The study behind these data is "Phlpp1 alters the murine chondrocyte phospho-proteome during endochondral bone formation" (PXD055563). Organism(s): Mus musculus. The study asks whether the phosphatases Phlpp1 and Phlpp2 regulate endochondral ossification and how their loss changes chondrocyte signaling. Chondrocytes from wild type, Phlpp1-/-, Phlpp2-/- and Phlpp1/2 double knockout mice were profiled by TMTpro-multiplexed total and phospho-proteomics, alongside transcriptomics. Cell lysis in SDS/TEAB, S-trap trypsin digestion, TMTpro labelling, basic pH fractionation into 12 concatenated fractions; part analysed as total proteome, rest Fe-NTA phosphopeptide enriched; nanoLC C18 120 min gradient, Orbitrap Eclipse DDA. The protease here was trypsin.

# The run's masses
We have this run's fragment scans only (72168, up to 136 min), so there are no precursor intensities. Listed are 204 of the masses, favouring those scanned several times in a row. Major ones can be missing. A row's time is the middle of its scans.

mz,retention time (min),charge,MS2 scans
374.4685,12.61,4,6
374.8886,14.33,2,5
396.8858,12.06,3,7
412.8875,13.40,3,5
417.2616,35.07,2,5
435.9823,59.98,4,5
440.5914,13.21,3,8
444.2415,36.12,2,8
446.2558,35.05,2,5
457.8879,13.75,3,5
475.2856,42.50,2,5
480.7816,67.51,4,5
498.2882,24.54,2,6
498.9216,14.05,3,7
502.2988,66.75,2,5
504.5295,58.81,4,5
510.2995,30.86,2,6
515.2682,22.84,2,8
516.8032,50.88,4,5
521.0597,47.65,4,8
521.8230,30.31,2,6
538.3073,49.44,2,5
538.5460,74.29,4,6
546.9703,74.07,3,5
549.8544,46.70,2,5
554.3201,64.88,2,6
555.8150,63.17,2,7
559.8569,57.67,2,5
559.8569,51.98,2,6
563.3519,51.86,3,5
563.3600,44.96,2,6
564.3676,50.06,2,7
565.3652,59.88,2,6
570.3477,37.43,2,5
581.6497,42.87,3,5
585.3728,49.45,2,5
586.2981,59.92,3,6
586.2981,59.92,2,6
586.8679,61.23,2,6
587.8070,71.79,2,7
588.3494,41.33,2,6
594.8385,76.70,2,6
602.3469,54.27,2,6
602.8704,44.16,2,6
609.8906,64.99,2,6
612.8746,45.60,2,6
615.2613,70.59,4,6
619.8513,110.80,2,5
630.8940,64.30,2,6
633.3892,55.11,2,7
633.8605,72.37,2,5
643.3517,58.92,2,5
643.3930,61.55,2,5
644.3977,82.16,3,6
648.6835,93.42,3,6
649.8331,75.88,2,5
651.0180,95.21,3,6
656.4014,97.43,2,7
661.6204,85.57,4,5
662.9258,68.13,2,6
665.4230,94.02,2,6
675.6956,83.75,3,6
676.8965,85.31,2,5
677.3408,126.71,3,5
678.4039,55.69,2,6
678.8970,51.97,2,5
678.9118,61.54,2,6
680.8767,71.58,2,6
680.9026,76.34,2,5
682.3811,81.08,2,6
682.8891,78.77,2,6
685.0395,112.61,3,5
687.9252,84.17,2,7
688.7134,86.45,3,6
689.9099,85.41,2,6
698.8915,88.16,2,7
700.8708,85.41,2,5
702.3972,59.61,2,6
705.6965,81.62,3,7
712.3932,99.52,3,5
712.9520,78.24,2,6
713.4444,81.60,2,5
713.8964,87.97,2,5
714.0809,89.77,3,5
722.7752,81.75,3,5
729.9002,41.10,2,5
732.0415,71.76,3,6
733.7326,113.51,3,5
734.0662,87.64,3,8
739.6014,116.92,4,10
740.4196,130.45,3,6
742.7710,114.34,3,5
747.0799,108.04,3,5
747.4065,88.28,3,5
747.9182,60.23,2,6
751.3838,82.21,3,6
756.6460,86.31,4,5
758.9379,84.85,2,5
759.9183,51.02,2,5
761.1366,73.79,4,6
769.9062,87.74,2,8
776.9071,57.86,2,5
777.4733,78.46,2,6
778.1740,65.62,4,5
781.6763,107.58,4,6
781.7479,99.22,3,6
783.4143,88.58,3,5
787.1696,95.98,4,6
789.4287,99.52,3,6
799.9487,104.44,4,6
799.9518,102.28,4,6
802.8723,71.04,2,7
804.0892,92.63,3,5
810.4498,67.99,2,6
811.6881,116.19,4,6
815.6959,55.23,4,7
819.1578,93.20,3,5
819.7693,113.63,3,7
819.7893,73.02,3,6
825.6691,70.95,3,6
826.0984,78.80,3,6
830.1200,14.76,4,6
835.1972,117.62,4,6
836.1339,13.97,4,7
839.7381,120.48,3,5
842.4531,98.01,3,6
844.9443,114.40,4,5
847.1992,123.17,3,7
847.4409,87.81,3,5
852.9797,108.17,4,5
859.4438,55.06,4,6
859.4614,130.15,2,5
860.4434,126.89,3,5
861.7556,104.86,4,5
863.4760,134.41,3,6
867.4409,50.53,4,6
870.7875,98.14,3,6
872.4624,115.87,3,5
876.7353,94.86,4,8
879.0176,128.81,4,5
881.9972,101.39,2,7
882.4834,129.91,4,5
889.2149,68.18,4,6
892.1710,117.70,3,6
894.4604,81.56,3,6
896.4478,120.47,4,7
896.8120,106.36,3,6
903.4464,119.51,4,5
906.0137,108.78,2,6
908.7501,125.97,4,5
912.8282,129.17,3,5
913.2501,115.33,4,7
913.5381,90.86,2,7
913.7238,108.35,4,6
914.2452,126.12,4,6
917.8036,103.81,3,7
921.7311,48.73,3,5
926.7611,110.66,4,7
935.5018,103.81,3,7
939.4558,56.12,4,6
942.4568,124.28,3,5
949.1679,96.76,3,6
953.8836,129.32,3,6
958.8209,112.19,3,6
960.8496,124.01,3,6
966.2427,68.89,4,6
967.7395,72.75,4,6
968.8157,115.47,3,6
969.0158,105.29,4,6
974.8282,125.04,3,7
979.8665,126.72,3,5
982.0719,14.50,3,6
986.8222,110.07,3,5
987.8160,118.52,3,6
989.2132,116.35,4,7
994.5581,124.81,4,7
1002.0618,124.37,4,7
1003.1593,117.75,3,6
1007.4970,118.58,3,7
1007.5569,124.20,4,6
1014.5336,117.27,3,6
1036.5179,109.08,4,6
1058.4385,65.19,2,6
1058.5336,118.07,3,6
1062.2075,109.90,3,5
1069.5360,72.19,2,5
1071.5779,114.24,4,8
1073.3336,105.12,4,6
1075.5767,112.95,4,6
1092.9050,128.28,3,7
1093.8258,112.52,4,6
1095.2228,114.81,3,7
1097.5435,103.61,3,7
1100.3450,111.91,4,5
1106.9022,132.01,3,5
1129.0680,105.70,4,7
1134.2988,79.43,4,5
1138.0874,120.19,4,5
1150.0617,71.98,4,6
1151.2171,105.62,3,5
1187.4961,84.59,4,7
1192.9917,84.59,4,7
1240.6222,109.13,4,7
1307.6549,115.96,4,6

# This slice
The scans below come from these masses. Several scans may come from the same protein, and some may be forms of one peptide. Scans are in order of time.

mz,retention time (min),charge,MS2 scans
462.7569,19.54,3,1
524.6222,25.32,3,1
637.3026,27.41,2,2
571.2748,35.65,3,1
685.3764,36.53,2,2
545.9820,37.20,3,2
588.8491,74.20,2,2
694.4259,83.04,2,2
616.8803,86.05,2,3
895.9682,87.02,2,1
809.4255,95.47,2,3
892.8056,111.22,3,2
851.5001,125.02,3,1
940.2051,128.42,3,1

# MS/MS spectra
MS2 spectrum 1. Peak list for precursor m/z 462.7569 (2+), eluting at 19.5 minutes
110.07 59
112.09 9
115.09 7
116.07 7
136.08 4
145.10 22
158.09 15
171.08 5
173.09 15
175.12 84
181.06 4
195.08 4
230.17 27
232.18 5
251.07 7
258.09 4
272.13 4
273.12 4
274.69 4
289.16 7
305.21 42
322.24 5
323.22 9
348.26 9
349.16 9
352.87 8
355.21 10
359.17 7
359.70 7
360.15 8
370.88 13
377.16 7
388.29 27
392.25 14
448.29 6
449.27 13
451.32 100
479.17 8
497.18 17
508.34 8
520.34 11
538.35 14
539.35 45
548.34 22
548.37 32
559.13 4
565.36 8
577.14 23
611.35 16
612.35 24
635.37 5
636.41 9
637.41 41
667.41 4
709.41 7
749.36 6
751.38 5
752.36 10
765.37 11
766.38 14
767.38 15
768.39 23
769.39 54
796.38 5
Ion assignments: none
Peptide call: unidentified

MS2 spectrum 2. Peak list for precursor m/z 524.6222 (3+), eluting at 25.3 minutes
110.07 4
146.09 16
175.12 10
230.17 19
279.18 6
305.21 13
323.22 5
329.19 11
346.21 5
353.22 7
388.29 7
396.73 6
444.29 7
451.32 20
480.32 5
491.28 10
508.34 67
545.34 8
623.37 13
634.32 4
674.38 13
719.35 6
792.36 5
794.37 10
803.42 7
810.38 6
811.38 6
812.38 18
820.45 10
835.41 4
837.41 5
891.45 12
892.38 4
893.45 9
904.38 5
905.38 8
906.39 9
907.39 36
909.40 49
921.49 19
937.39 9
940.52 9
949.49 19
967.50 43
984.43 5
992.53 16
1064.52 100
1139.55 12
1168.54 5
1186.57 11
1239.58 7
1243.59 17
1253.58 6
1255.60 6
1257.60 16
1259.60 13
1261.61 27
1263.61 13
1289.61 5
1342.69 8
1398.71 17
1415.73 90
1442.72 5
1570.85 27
Ion assignments: 451.32 [y(1) +K(+304.21)] | 508.34 [y(2) +G] | 623.37 [y(3) +N(+0.98)] | 346.21 [b(3)++ +(+304.21)-RTE] | 820.45 [b(4) +E] | 949.49 [b(5) +E] | 1064.52 [b(6) +N(+0.98)] | 545.34 [b(2)-NH3] | 674.38 [b(3)-NH3] | 803.42 [b(4)-NH3] | 921.49 [a(5)] | 305.21 [tag ion]
Peptide call: (+304.21)-RTEEEN(+0.98)GK(+304.21) [almost certain, 99%]

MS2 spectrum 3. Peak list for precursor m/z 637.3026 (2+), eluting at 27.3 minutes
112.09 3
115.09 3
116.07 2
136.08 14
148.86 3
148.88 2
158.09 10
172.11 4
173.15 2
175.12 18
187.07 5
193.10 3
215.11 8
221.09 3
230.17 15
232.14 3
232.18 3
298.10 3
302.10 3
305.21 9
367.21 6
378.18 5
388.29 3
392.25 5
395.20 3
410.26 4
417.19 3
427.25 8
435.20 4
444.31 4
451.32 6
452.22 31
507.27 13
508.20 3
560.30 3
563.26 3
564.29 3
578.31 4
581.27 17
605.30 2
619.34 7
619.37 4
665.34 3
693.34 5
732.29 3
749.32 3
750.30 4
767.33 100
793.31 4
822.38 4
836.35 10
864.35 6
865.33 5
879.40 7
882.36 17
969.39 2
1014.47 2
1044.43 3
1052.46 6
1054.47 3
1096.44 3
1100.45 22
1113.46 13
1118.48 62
Ion assignments: 175.12 [y(1) +R] | 232.14 [y(2) +G] | 395.20 [y(3) +Y] | 452.22 [y(4) +G] | 581.27 [y(5) +E] | 767.33 [y(7) +GE] | 882.36 [y(8) +N(+0.98)] | 392.25 [b(1) +(+304.21)-S] | 507.27 [b(2) +N(+0.98)] | 564.29 [b(3) +G] | 693.34 [b(4) +E] | 822.38 [b(5) +E] | 879.40 [b(6) +G] | 158.09 [y(1)-NH3] | 215.11 [y(2)-NH3] | 378.18 [y(3)-NH3] | 435.20 [y(4)-NH3] | 563.26 [y(5)-H2O] | 749.32 [y(7)-H2O] | 750.30 [y(7)-NH3] | 864.35 [y(8)-H2O] | 865.33 [y(8)-NH3] | 665.34 [a(4)] | 187.07 [int(GE)] | 193.10 [int(GY-CO)] | 221.09 [int(GY)] | 302.10 [int(N(+0.98)GE)] | 112.09 [immonium R-NH3] | 136.08 [immonium Y] | 305.21 [tag ion]
Peptide call: (+304.21)-SN(+0.98)GEEGYGR [almost certain, 99%]

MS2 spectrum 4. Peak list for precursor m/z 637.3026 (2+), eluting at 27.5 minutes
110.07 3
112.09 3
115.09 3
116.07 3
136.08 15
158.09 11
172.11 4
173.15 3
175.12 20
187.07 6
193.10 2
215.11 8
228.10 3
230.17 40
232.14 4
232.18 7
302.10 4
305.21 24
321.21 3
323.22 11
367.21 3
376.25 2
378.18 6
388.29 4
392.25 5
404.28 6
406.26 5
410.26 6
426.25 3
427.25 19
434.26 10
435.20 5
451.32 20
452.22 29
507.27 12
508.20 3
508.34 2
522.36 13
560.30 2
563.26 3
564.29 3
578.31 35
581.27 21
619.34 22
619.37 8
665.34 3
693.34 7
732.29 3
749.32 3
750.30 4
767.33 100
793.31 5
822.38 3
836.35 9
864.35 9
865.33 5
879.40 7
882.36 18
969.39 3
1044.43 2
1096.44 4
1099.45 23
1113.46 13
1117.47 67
The same precursor as scan 3 and at about the same time. The peaks in common include scan 3's b(5), b(6), y(1), y(2), y(4), y(5), y(7) and y(8).
Ion assignments: 175.12 [y(1) +R] | 232.14 [y(2) +G] | 452.22 [y(4) +GY] | 581.27 [y(5) +E] | 767.33 [y(7) +GE] | 882.36 [y(8) +N(+0.98)] | 392.25 [b(1) +(+304.21)-S] | 507.27 [b(2) +N(+0.98)] | 564.29 [b(3) +G] | 693.34 [b(4) +E] | 822.38 [b(5) +E] | 879.40 [b(6) +G] | 158.09 [y(1)-NH3] | 215.11 [y(2)-NH3] | 378.18 [y(3)-NH3] | 435.20 [y(4)-NH3] | 563.26 [y(5)-H2O] | 749.32 [y(7)-H2O] | 750.30 [y(7)-NH3] | 864.35 [y(8)-H2O] | 865.33 [y(8)-NH3] | 665.34 [a(4)] | 187.07 [int(GE)] | 302.10 [int(N(+0.98)GE)] | 112.09 [immonium R-NH3] | 136.08 [immonium Y] | 305.21 [tag ion]
Peptide call: (+304.21)-SN(+0.98)GEEGYGR [almost certain, 99%]

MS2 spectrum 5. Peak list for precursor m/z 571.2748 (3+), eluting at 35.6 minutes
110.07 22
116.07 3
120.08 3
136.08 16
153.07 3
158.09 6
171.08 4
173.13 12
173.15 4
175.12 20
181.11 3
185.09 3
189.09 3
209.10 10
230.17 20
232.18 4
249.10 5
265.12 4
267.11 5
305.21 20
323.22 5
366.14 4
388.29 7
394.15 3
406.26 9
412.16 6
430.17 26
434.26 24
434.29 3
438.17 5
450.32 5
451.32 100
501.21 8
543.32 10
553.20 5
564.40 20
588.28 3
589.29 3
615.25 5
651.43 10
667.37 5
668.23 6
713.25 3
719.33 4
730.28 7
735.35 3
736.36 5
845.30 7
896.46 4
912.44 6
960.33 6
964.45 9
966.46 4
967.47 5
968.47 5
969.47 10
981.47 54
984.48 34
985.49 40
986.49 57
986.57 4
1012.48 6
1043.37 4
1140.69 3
Ion assignments: 451.32 [y(1) +K(+304.21)] | 564.40 [y(2) +L] | 651.43 [y(3) +S] | 434.26 [y(5)++ +DT] | 430.17 [b(3) +YEH] | 501.21 [b(4) +A] | 615.25 [b(5) +N] | 730.28 [b(6) +D] | 845.30 [b(7) +D] | 960.33 [b(8) +D] | 434.29 [y(1)-NH3] | 412.16 [b(3)-H2O] | 713.25 [b(6)-NH3] | 1043.37 [b(9)-H2O] | 265.12 [a(2)] | 438.17 [int(HAND)] | 110.07 [immonium H] | 136.08 [immonium Y] | 305.21 [tag ion]
Peptide call: YEHANDDDTSLK(+304.21) [almost certain, 99%]

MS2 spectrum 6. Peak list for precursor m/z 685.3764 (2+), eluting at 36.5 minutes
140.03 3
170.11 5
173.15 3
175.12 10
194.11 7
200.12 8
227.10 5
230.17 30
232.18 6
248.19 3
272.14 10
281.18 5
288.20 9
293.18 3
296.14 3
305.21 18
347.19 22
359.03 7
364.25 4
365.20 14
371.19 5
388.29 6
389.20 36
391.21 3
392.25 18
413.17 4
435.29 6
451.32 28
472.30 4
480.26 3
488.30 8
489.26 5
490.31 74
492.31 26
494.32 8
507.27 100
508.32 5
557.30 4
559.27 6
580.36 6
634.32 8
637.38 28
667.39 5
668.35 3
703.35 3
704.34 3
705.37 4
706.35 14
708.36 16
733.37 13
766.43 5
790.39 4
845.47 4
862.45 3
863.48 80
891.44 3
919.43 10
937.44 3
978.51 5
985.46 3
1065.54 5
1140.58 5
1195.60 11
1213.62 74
Ion assignments: 451.32 [y(1) +K(+304.21)] | 580.36 [y(2) +E] | 637.38 [y(3) +G] | 766.43 [y(4) +E] | 863.48 [y(5) +P] | 978.51 [y(6) +D] | 392.25 [b(1) +(+304.21)-S] | 507.27 [b(2) +D] | 733.37 [b(4) +PE] | 790.39 [b(5) +G] | 919.43 [b(6) +E] | 845.47 [y(5)-H2O] | 489.26 [b(2)-H2O] | 364.25 [a(1)] | 705.37 [a(4)] | 891.44 [a(6)] | 413.17 [int(PEGE)] | 305.21 [tag ion]
Peptide call: (+304.21)-SDPEGEK(+304.21) [almost certain, 99%]

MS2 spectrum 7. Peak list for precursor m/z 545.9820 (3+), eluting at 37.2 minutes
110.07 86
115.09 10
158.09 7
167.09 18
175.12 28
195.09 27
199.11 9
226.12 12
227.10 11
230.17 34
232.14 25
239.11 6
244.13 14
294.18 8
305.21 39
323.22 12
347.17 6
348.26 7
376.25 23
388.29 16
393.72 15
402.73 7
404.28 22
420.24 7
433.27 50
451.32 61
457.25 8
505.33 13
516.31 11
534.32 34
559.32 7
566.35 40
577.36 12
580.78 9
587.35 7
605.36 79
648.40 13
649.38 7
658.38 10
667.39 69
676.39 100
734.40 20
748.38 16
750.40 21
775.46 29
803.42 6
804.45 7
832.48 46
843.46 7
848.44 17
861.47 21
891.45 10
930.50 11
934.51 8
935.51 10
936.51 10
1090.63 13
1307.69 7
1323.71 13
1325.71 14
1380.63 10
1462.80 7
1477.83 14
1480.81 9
Ion assignments: 451.32 [y(1) +K(+304.21)] | 566.35 [y(2) +D] | 667.39 [y(3) +T] | 804.45 [y(4) +H] | 402.73 [y(4)++] | 861.47 [y(5) +G] | 376.25 [b(1) +(+304.21)-A] | 433.27 [b(2) +G] | 534.32 [b(3) +T] | 605.36 [b(4) +A] | 676.39 [b(5) +A] | 775.46 [b(6) +V] | 832.48 [b(7) +G] | 649.38 [y(3)-H2O] | 393.72 [y(4)-H2O++] | 843.46 [y(5)-H2O] | 516.31 [b(3)-H2O] | 587.35 [b(4)-H2O] | 658.38 [b(5)-H2O] | 348.26 [a(1)] | 577.36 [a(4)] | 648.40 [a(5)] | 167.09 [int(GH-CO)] | 195.09 [int(GH)] | 226.12 [int(TAA-H2O)] | 239.11 [int(HT)] | 244.13 [int(TAA)] | 110.07 [immonium H] | 305.21 [tag ion]
Peptide call: (+304.21)-AGTAAVGHTDK(+304.21) [almost certain, 99%]

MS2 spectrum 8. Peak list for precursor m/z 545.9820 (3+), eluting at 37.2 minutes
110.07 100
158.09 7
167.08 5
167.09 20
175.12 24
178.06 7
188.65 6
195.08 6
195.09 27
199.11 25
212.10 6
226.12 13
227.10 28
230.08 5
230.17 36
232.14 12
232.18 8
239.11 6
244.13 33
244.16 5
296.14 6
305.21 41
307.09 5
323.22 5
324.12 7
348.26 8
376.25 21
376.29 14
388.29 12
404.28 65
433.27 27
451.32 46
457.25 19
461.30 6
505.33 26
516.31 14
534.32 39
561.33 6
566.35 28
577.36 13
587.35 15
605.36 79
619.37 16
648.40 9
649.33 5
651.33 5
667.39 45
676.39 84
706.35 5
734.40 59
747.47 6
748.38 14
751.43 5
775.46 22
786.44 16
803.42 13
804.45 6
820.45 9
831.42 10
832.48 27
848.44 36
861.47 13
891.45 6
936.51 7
The same precursor as scan 7 and at about the same time. The peaks in common include that scan's b(5), b(6), b(7), y(1), y(2), y(3), y(4) and y(5).
Ion assignments: 451.32 [y(1) +K(+304.21)] | 566.35 [y(2) +D] | 667.39 [y(3) +T] | 804.45 [y(4) +H] | 861.47 [y(5) +G] | 376.25 [b(1) +(+304.21)-A] | 433.27 [b(2) +G] | 534.32 [b(3) +T] | 605.36 [b(4) +A] | 676.39 [b(5) +A] | 775.46 [b(6) +V] | 832.48 [b(7) +G] | 786.44 [y(4)-H2O] | 516.31 [b(3)-H2O] | 587.35 [b(4)-H2O] | 348.26 [a(1)] | 577.36 [a(4)] | 648.40 [a(5)] | 747.47 [a(6)] | 167.09 [int(GH-CO)] | 195.09 [int(GH)] | 226.12 [int(TAA-H2O)] | 239.11 [int(HT)] | 244.13 [int(TAA)] | 296.14 [int(GHT)] | 110.07 [immonium H] | 305.21 [tag ion]
Peptide call: (+304.21)-AGTAAVGHTDK(+304.21) [almost certain, 99%]

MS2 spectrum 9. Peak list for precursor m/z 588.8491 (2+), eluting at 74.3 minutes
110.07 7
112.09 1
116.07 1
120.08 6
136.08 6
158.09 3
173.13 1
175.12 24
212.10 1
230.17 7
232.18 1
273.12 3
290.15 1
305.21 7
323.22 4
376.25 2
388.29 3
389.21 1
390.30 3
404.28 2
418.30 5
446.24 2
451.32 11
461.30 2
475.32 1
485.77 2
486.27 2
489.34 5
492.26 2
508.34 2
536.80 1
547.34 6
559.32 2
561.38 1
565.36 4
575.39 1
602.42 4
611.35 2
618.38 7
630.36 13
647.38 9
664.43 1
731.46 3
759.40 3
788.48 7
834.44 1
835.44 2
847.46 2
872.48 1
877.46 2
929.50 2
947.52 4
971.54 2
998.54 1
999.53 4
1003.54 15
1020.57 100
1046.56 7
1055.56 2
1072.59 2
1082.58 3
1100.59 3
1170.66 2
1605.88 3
Ion assignments: 175.12 [y(1) +R] | 290.15 [y(2) +D] | 389.21 [y(3) +V] | 446.24 [y(4) +G] | 559.32 [y(5) +L] | 630.36 [y(6) +A] | 759.40 [y(7) +E] | 418.30 [b(1) +(+304.21)-L] | 547.34 [b(2) +E] | 618.38 [b(3) +A] | 731.46 [b(4) +L] | 788.48 [b(5) +G] | 158.09 [y(1)-NH3] | 273.12 [y(2)-NH3] | 390.30 [a(1)] | 112.09 [immonium R-NH3] | 305.21 [tag ion]
Peptide call: (+304.21)-LEALGVDR [almost certain, 99%]

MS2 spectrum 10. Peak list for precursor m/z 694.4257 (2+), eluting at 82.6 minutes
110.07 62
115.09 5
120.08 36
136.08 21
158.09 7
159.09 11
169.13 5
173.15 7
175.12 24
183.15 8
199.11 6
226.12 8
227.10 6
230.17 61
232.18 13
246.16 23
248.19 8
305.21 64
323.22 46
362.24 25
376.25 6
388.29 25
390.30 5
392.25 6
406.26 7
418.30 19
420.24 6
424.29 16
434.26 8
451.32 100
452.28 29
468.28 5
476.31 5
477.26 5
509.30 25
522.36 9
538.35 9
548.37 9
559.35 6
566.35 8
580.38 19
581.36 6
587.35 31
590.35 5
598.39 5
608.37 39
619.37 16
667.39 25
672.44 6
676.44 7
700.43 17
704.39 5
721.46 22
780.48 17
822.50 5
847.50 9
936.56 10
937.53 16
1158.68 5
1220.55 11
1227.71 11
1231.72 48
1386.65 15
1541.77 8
Ion assignments: 451.32 [y(1) +K(+304.21)] | 566.35 [y(2) +D] | 667.39 [y(3) +T] | 780.48 [y(4) +I] | 936.56 [y(6) +GV] | 452.28 [b(1) +(+304.21)-F] | 509.30 [b(2) +G] | 608.37 [b(3) +V] | 721.46 [b(4) +I] | 822.50 [b(5) +T] | 937.53 [b(6) +D] | 424.29 [a(1)] | 580.38 [a(3)] | 120.08 [immonium F] | 305.21 [tag ion]
Peptide call: (+304.21)-FGVITDK(+304.21) [almost certain, 99%]

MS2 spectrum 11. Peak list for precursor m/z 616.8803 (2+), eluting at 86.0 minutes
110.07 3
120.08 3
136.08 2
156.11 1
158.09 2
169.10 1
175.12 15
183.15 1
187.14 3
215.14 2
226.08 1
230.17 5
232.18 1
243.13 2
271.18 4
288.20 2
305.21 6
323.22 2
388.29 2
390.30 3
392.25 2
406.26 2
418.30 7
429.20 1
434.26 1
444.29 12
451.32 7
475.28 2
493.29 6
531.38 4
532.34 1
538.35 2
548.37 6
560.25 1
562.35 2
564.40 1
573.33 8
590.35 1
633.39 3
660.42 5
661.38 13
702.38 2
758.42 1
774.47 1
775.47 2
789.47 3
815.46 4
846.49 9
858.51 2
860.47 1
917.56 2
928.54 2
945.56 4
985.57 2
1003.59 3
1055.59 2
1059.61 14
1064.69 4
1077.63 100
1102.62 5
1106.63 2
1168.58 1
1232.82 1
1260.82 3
Ion assignments: 175.12 [y(1) +R] | 288.20 [y(2) +L] | 444.29 [y(4) +GV] | 573.33 [y(5) +E] | 702.38 [y(6) +E] | 815.46 [y(7) +L] | 418.30 [b(1) +(+304.21)-L] | 531.38 [b(2) +L] | 660.42 [b(3) +E] | 789.47 [b(4) +E] | 846.49 [b(5) +G] | 945.56 [b(6) +V] | 158.09 [y(1)-NH3] | 271.18 [y(2)-NH3] | 390.30 [a(1)] | 917.56 [a(6)] | 429.20 [int(LEEG)] | 305.21 [tag ion]
Peptide call: (+304.21)-LLEEGVLR [almost certain, 99%]

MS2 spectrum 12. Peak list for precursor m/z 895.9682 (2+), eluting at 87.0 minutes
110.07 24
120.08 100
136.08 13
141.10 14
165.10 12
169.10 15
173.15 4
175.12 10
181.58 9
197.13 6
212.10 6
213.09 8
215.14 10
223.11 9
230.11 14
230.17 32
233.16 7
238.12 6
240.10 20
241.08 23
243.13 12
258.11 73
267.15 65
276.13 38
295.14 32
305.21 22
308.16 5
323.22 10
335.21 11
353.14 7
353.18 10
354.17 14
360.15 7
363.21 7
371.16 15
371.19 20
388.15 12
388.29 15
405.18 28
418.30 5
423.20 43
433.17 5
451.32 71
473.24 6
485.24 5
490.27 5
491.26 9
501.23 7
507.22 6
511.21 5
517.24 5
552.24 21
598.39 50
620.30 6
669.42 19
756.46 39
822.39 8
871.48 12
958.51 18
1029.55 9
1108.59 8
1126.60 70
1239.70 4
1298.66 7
Ion assignments: 451.32 [y(1) +K(+304.21)] | 598.39 [y(2) +F] | 669.42 [y(3) +A] | 756.46 [y(4) +S] | 871.48 [y(5) +D] | 958.51 [y(6) +S] | 1029.55 [y(7) +A] | 1126.60 [y(8) +P] | 1239.70 [y(9) +L] | 295.14 [b(2) +FF] | 423.20 [b(3) +Q] | 552.24 [b(4) +E] | 1108.59 [y(8)-H2O] | 267.15 [a(2)] | 141.10 [int(PA-CO)] | 169.10 [int(PA)] | 215.14 [int(EL-CO)] | 230.11 [int(QE-CO)] | 240.10 [int(QE-H2O)] | 243.13 [int(EL)] | 258.11 [int(QE)] | 276.13 [int(FQ)] | 353.18 [int(QEL-H2O)] | 371.16 [int(PASD)] | 371.19 [int(QEL)] | 405.18 [int(FQE)] | 120.08 [immonium F] | 305.21 [tag ion]
Peptide call: FFQELPASDSAFK(+304.21) [almost certain, 99%]

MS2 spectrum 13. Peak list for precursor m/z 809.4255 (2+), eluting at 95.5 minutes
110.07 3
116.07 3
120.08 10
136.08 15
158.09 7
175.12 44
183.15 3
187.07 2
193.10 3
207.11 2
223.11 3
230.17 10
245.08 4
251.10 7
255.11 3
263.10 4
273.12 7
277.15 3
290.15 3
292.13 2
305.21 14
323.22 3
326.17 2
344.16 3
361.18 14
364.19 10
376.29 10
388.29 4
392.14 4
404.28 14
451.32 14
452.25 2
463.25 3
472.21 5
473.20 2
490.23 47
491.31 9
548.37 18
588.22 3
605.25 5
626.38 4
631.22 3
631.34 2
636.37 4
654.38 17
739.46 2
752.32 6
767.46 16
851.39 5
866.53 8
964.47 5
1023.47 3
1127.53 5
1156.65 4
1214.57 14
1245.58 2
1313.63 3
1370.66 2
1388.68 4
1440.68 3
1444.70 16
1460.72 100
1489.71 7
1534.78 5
Ion assignments: 175.12 [y(1) +R] | 290.15 [y(2) +D] | 361.18 [y(3) +A] | 490.23 [y(4) +E] | 605.25 [y(5) +D] | 752.32 [y(6) +F] | 851.39 [y(7) +V] | 964.47 [y(8) +L] | 1127.53 [y(9) +Y] | 1214.57 [y(10) +S] | 404.28 [b(1) +(+304.21)-V] | 491.31 [b(2) +S] | 654.38 [b(3) +Y] | 767.46 [b(4) +L] | 866.53 [b(5) +V] | 158.09 [y(1)-NH3] | 273.12 [y(2)-NH3] | 344.16 [y(3)-NH3] | 472.21 [y(4)-H2O] | 473.20 [y(4)-NH3] | 588.22 [y(5)-NH3] | 636.37 [b(3)-H2O] | 376.29 [a(1)] | 626.38 [a(3)] | 739.46 [a(4)] | 187.07 [int(AD)] | 223.11 [int(SY-CO)] | 245.08 [int(DE)] | 251.10 [int(SY)] | 263.10 [int(FD)] | 277.15 [int(YL)] | 364.19 [int(SYL)] | 392.14 [int(FDE)] | 463.25 [int(SYLV)] | 120.08 [immonium F] | 136.08 [immonium Y] | 305.21 [tag ion]
Peptide call: (+304.21)-VSYLVFDEADR [almost certain, 99%]

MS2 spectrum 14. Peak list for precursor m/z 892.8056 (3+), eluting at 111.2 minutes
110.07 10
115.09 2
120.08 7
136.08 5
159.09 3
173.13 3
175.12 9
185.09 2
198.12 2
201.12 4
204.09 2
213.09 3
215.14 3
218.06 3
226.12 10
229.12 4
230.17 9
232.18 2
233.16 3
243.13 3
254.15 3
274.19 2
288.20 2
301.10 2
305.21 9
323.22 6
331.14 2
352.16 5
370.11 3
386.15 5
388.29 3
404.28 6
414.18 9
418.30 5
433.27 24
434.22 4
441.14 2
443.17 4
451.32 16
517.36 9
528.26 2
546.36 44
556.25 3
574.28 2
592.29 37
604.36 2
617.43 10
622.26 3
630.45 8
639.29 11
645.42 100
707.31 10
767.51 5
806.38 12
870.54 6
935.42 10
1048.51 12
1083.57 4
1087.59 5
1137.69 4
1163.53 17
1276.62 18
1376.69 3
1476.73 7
Ion assignments: 175.12 [y(1) +R] | 274.19 [y(2) +V] | 434.22 [y(3) +C(+57.02)] | 592.29 [y(5) +GT] | 707.31 [y(6) +D] | 806.38 [y(7) +V] | 935.42 [y(8) +E] | 1048.51 [y(9) +L] | 1163.53 [y(10) +D] | 1276.62 [y(11) +I] | 1476.73 [y(13) +TV] | 433.27 [b(1) +(+304.21)-Q] | 546.36 [b(2) +L] | 645.42 [b(3) +V] | 870.54 [b(5) +PQ] | 1087.59 [b(7) +C(+57.02)G] | 574.28 [y(5)-H2O] | 617.43 [a(3)] | 173.13 [int(TV-CO)] | 198.12 [int(PQ-CO)] | 201.12 [int(TV)] | 215.14 [int(LT)] | 218.06 [int(C(+57.02)G)] | 226.12 [int(PQ)] | 229.12 [int(ID)] | 243.13 [int(LE)] | 331.14 [int(C(+57.02)GL)] | 386.15 [int(PQC(+57.02))] | 443.17 [int(PQC(+57.02)G)] | 556.25 [int(PQC(+57.02)GL)] | 305.21 [tag ion]
Peptide call: (+304.21)-QLVPQC(+57.02)GLTVIDLEVDGTC(+57.02)VR [almost certain, 99%]

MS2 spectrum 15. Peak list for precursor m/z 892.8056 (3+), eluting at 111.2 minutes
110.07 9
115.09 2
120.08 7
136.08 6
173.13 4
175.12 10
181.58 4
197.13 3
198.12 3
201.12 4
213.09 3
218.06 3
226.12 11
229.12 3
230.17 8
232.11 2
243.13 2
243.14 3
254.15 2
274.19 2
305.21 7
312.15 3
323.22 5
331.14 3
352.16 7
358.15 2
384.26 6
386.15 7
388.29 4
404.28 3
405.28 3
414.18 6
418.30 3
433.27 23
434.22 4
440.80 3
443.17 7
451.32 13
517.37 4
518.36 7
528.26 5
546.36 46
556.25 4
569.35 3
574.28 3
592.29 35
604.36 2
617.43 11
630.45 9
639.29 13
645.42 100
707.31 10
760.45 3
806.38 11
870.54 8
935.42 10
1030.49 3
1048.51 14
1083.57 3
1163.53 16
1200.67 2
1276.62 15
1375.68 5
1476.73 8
The same precursor as scan 14 and at about the same time. Recurring here: that scan's y(5), y(6), y(7), y(8), y(9), y(10), y(11) and y(13).
Ion assignments: 175.12 [y(1) +R] | 274.19 [y(2) +V] | 434.22 [y(3) +C(+57.02)] | 592.29 [y(5) +GT] | 707.31 [y(6) +D] | 806.38 [y(7) +V] | 935.42 [y(8) +E] | 1048.51 [y(9) +L] | 1163.53 [y(10) +D] | 1276.62 [y(11) +I] | 1375.68 [y(12) +V] | 1476.73 [y(13) +T] | 433.27 [b(1) +(+304.21)-Q] | 546.36 [b(2) +L] | 645.42 [b(3) +V] | 870.54 [b(5) +PQ] | 1200.67 [b(8) +C(+57.02)GL] | 574.28 [y(5)-H2O] | 1030.49 [y(9)-H2O] | 405.28 [a(1)] | 518.36 [a(2)] | 617.43 [a(3)] | 173.13 [int(TV-CO)] | 197.13 [int(VP)] | 198.12 [int(PQ-CO)] | 201.12 [int(TV)] | 218.06 [int(C(+57.02)G)] | 226.12 [int(PQ)] | 229.12 [int(ID)] | 243.13 [int(LE)] | 331.14 [int(C(+57.02)GL)] | 386.15 [int(PQC(+57.02))] | 443.17 [int(PQC(+57.02)G)] | 556.25 [int(PQC(+57.02)GL)] | 305.21 [tag ion]
Peptide call: (+304.21)-QLVPQC(+57.02)GLTVIDLEVDGTC(+57.02)VR [almost certain, 99%]

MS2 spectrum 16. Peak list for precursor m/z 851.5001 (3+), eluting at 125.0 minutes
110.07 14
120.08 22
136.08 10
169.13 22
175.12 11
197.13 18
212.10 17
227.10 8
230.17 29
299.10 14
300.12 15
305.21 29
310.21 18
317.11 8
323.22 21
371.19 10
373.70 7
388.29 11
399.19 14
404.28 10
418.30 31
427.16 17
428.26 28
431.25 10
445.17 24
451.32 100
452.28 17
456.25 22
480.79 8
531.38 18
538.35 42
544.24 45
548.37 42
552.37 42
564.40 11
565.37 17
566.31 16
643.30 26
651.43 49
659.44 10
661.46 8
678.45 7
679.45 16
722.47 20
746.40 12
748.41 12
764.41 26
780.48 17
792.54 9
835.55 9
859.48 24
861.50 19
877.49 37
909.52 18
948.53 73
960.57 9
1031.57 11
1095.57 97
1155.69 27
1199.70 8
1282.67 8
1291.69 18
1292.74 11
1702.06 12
Ion assignments: 451.32 [y(1) +K(+304.21)] | 538.35 [y(2) +S] | 651.43 [y(3) +L] | 722.47 [y(4) +A] | 835.55 [y(5) +L] | 566.31 [b(3) +(+304.21)-SSS] | 764.41 [b(5) +PT] | 877.49 [b(6) +I] | 948.53 [b(7) +A] | 1095.57 [b(8) +M(+15.99)] | 1291.69 [b(10) +PV] | 746.40 [b(5)-H2O] | 859.48 [b(6)-H2O] | 1031.57 [b(8)-CH4SO] | 310.21 [int(PVL)] | 305.21 [tag ion]
Peptide call: (+304.21)-SSSPTIAM(+15.99)PVLLEALALSK(+304.21) [almost certain, 99%]

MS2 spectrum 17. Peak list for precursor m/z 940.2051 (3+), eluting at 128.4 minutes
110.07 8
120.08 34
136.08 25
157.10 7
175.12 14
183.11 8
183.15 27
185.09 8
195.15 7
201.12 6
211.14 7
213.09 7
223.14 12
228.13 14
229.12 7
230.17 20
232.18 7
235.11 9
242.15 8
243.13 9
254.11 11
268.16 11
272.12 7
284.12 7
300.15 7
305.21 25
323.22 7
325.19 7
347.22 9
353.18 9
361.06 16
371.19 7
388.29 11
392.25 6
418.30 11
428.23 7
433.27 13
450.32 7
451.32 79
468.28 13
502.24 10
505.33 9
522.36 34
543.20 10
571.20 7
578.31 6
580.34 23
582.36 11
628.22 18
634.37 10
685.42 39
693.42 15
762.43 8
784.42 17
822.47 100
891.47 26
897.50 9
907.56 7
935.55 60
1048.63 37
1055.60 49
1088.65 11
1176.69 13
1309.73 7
Ion assignments: 451.32 [y(1) +K(+304.21)] | 522.36 [y(2) +A] | 685.42 [y(3) +Y] | 1055.60 [y(7)] | 433.27 [b(1) +(+304.21)-Q] | 580.34 [b(2) +F] | 693.42 [b(3) +L] | 822.47 [b(4) +E] | 935.55 [b(5) +L] | 1048.63 [b(6) +L] | 1176.69 [b(7) +Q] | 505.33 [y(2)-NH3] | 907.56 [a(5)] | 157.10 [int(PS-CO)] | 185.09 [int(PS)] | 228.13 [int(NI)] | 235.11 [int(YA)] | 242.15 [int(LQ)] | 243.13 [int(LE)] | 254.11 [int(PSS-H2O)] | 272.12 [int(PSS)] | 371.19 [int(VPSS)] | 120.08 [immonium F] | 136.08 [immonium Y] | 305.21 [tag ion]
Peptide call: (+304.21)-QFLELLQFNINVPSSVYAK(+304.21) [almost certain, 99%]

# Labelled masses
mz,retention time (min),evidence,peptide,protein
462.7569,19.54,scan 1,unassigned,-
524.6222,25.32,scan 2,(+304.21)-RTEEEN(+0.98)GK(+304.21),Pdxdc1
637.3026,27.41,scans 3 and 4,(+304.21)-SN(+0.98)GEEGYGR,Anapc5
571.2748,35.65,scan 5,YEHANDDDTSLK(+304.21),Pdxdc1
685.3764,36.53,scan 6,(+304.21)-SDPEGEK(+304.21),Pdxdc1
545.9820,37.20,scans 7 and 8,(+304.21)-AGTAAVGHTDK(+304.21),Pdxdc1
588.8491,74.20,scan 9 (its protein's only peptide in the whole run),(+304.21)-LEALGVDR,Ccdc43 (rests on one peptide)
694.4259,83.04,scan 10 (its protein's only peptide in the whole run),(+304.21)-FGVITDK(+304.21),Txndc11 (rests on one peptide)
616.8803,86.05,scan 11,(+304.21)-LLEEGVLR,Pdxdc1
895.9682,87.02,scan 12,FFQELPASDSAFK(+304.21),Pdxdc1
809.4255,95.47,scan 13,(+304.21)-VSYLVFDEADR,Ddx42
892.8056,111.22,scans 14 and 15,(+304.21)-QLVPQC(+57.02)GLTVIDLEVDGTC(+57.02)VR,Pdxdc1
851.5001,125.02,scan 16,(+304.21)-SSSPTIAM(+15.99)PVLLEALALSK(+304.21),Anapc5
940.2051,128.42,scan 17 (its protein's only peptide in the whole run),(+304.21)-QFLELLQFNINVPSSVYAK(+304.21),Ccny (rests on one peptide)

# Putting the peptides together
- Scans 2, 5, 6, 7, 8, 11, 12, 14 and 15: 7 peptides of Pyridoxal-dependent decarboxylase domain-containing protein 1 (Pdxdc1, Q99K01). These scans cover residues 33-40, 242-252, 394-406, 438-458, 525-543 and 632-639 of its 787 residues.
- Scans 3, 4 and 16: 2 peptides of Anaphase-promoting complex subunit 5 (Anapc5, Q8BTZ4). These scans cover residues 275-283 and 579-597 of its 740 residues.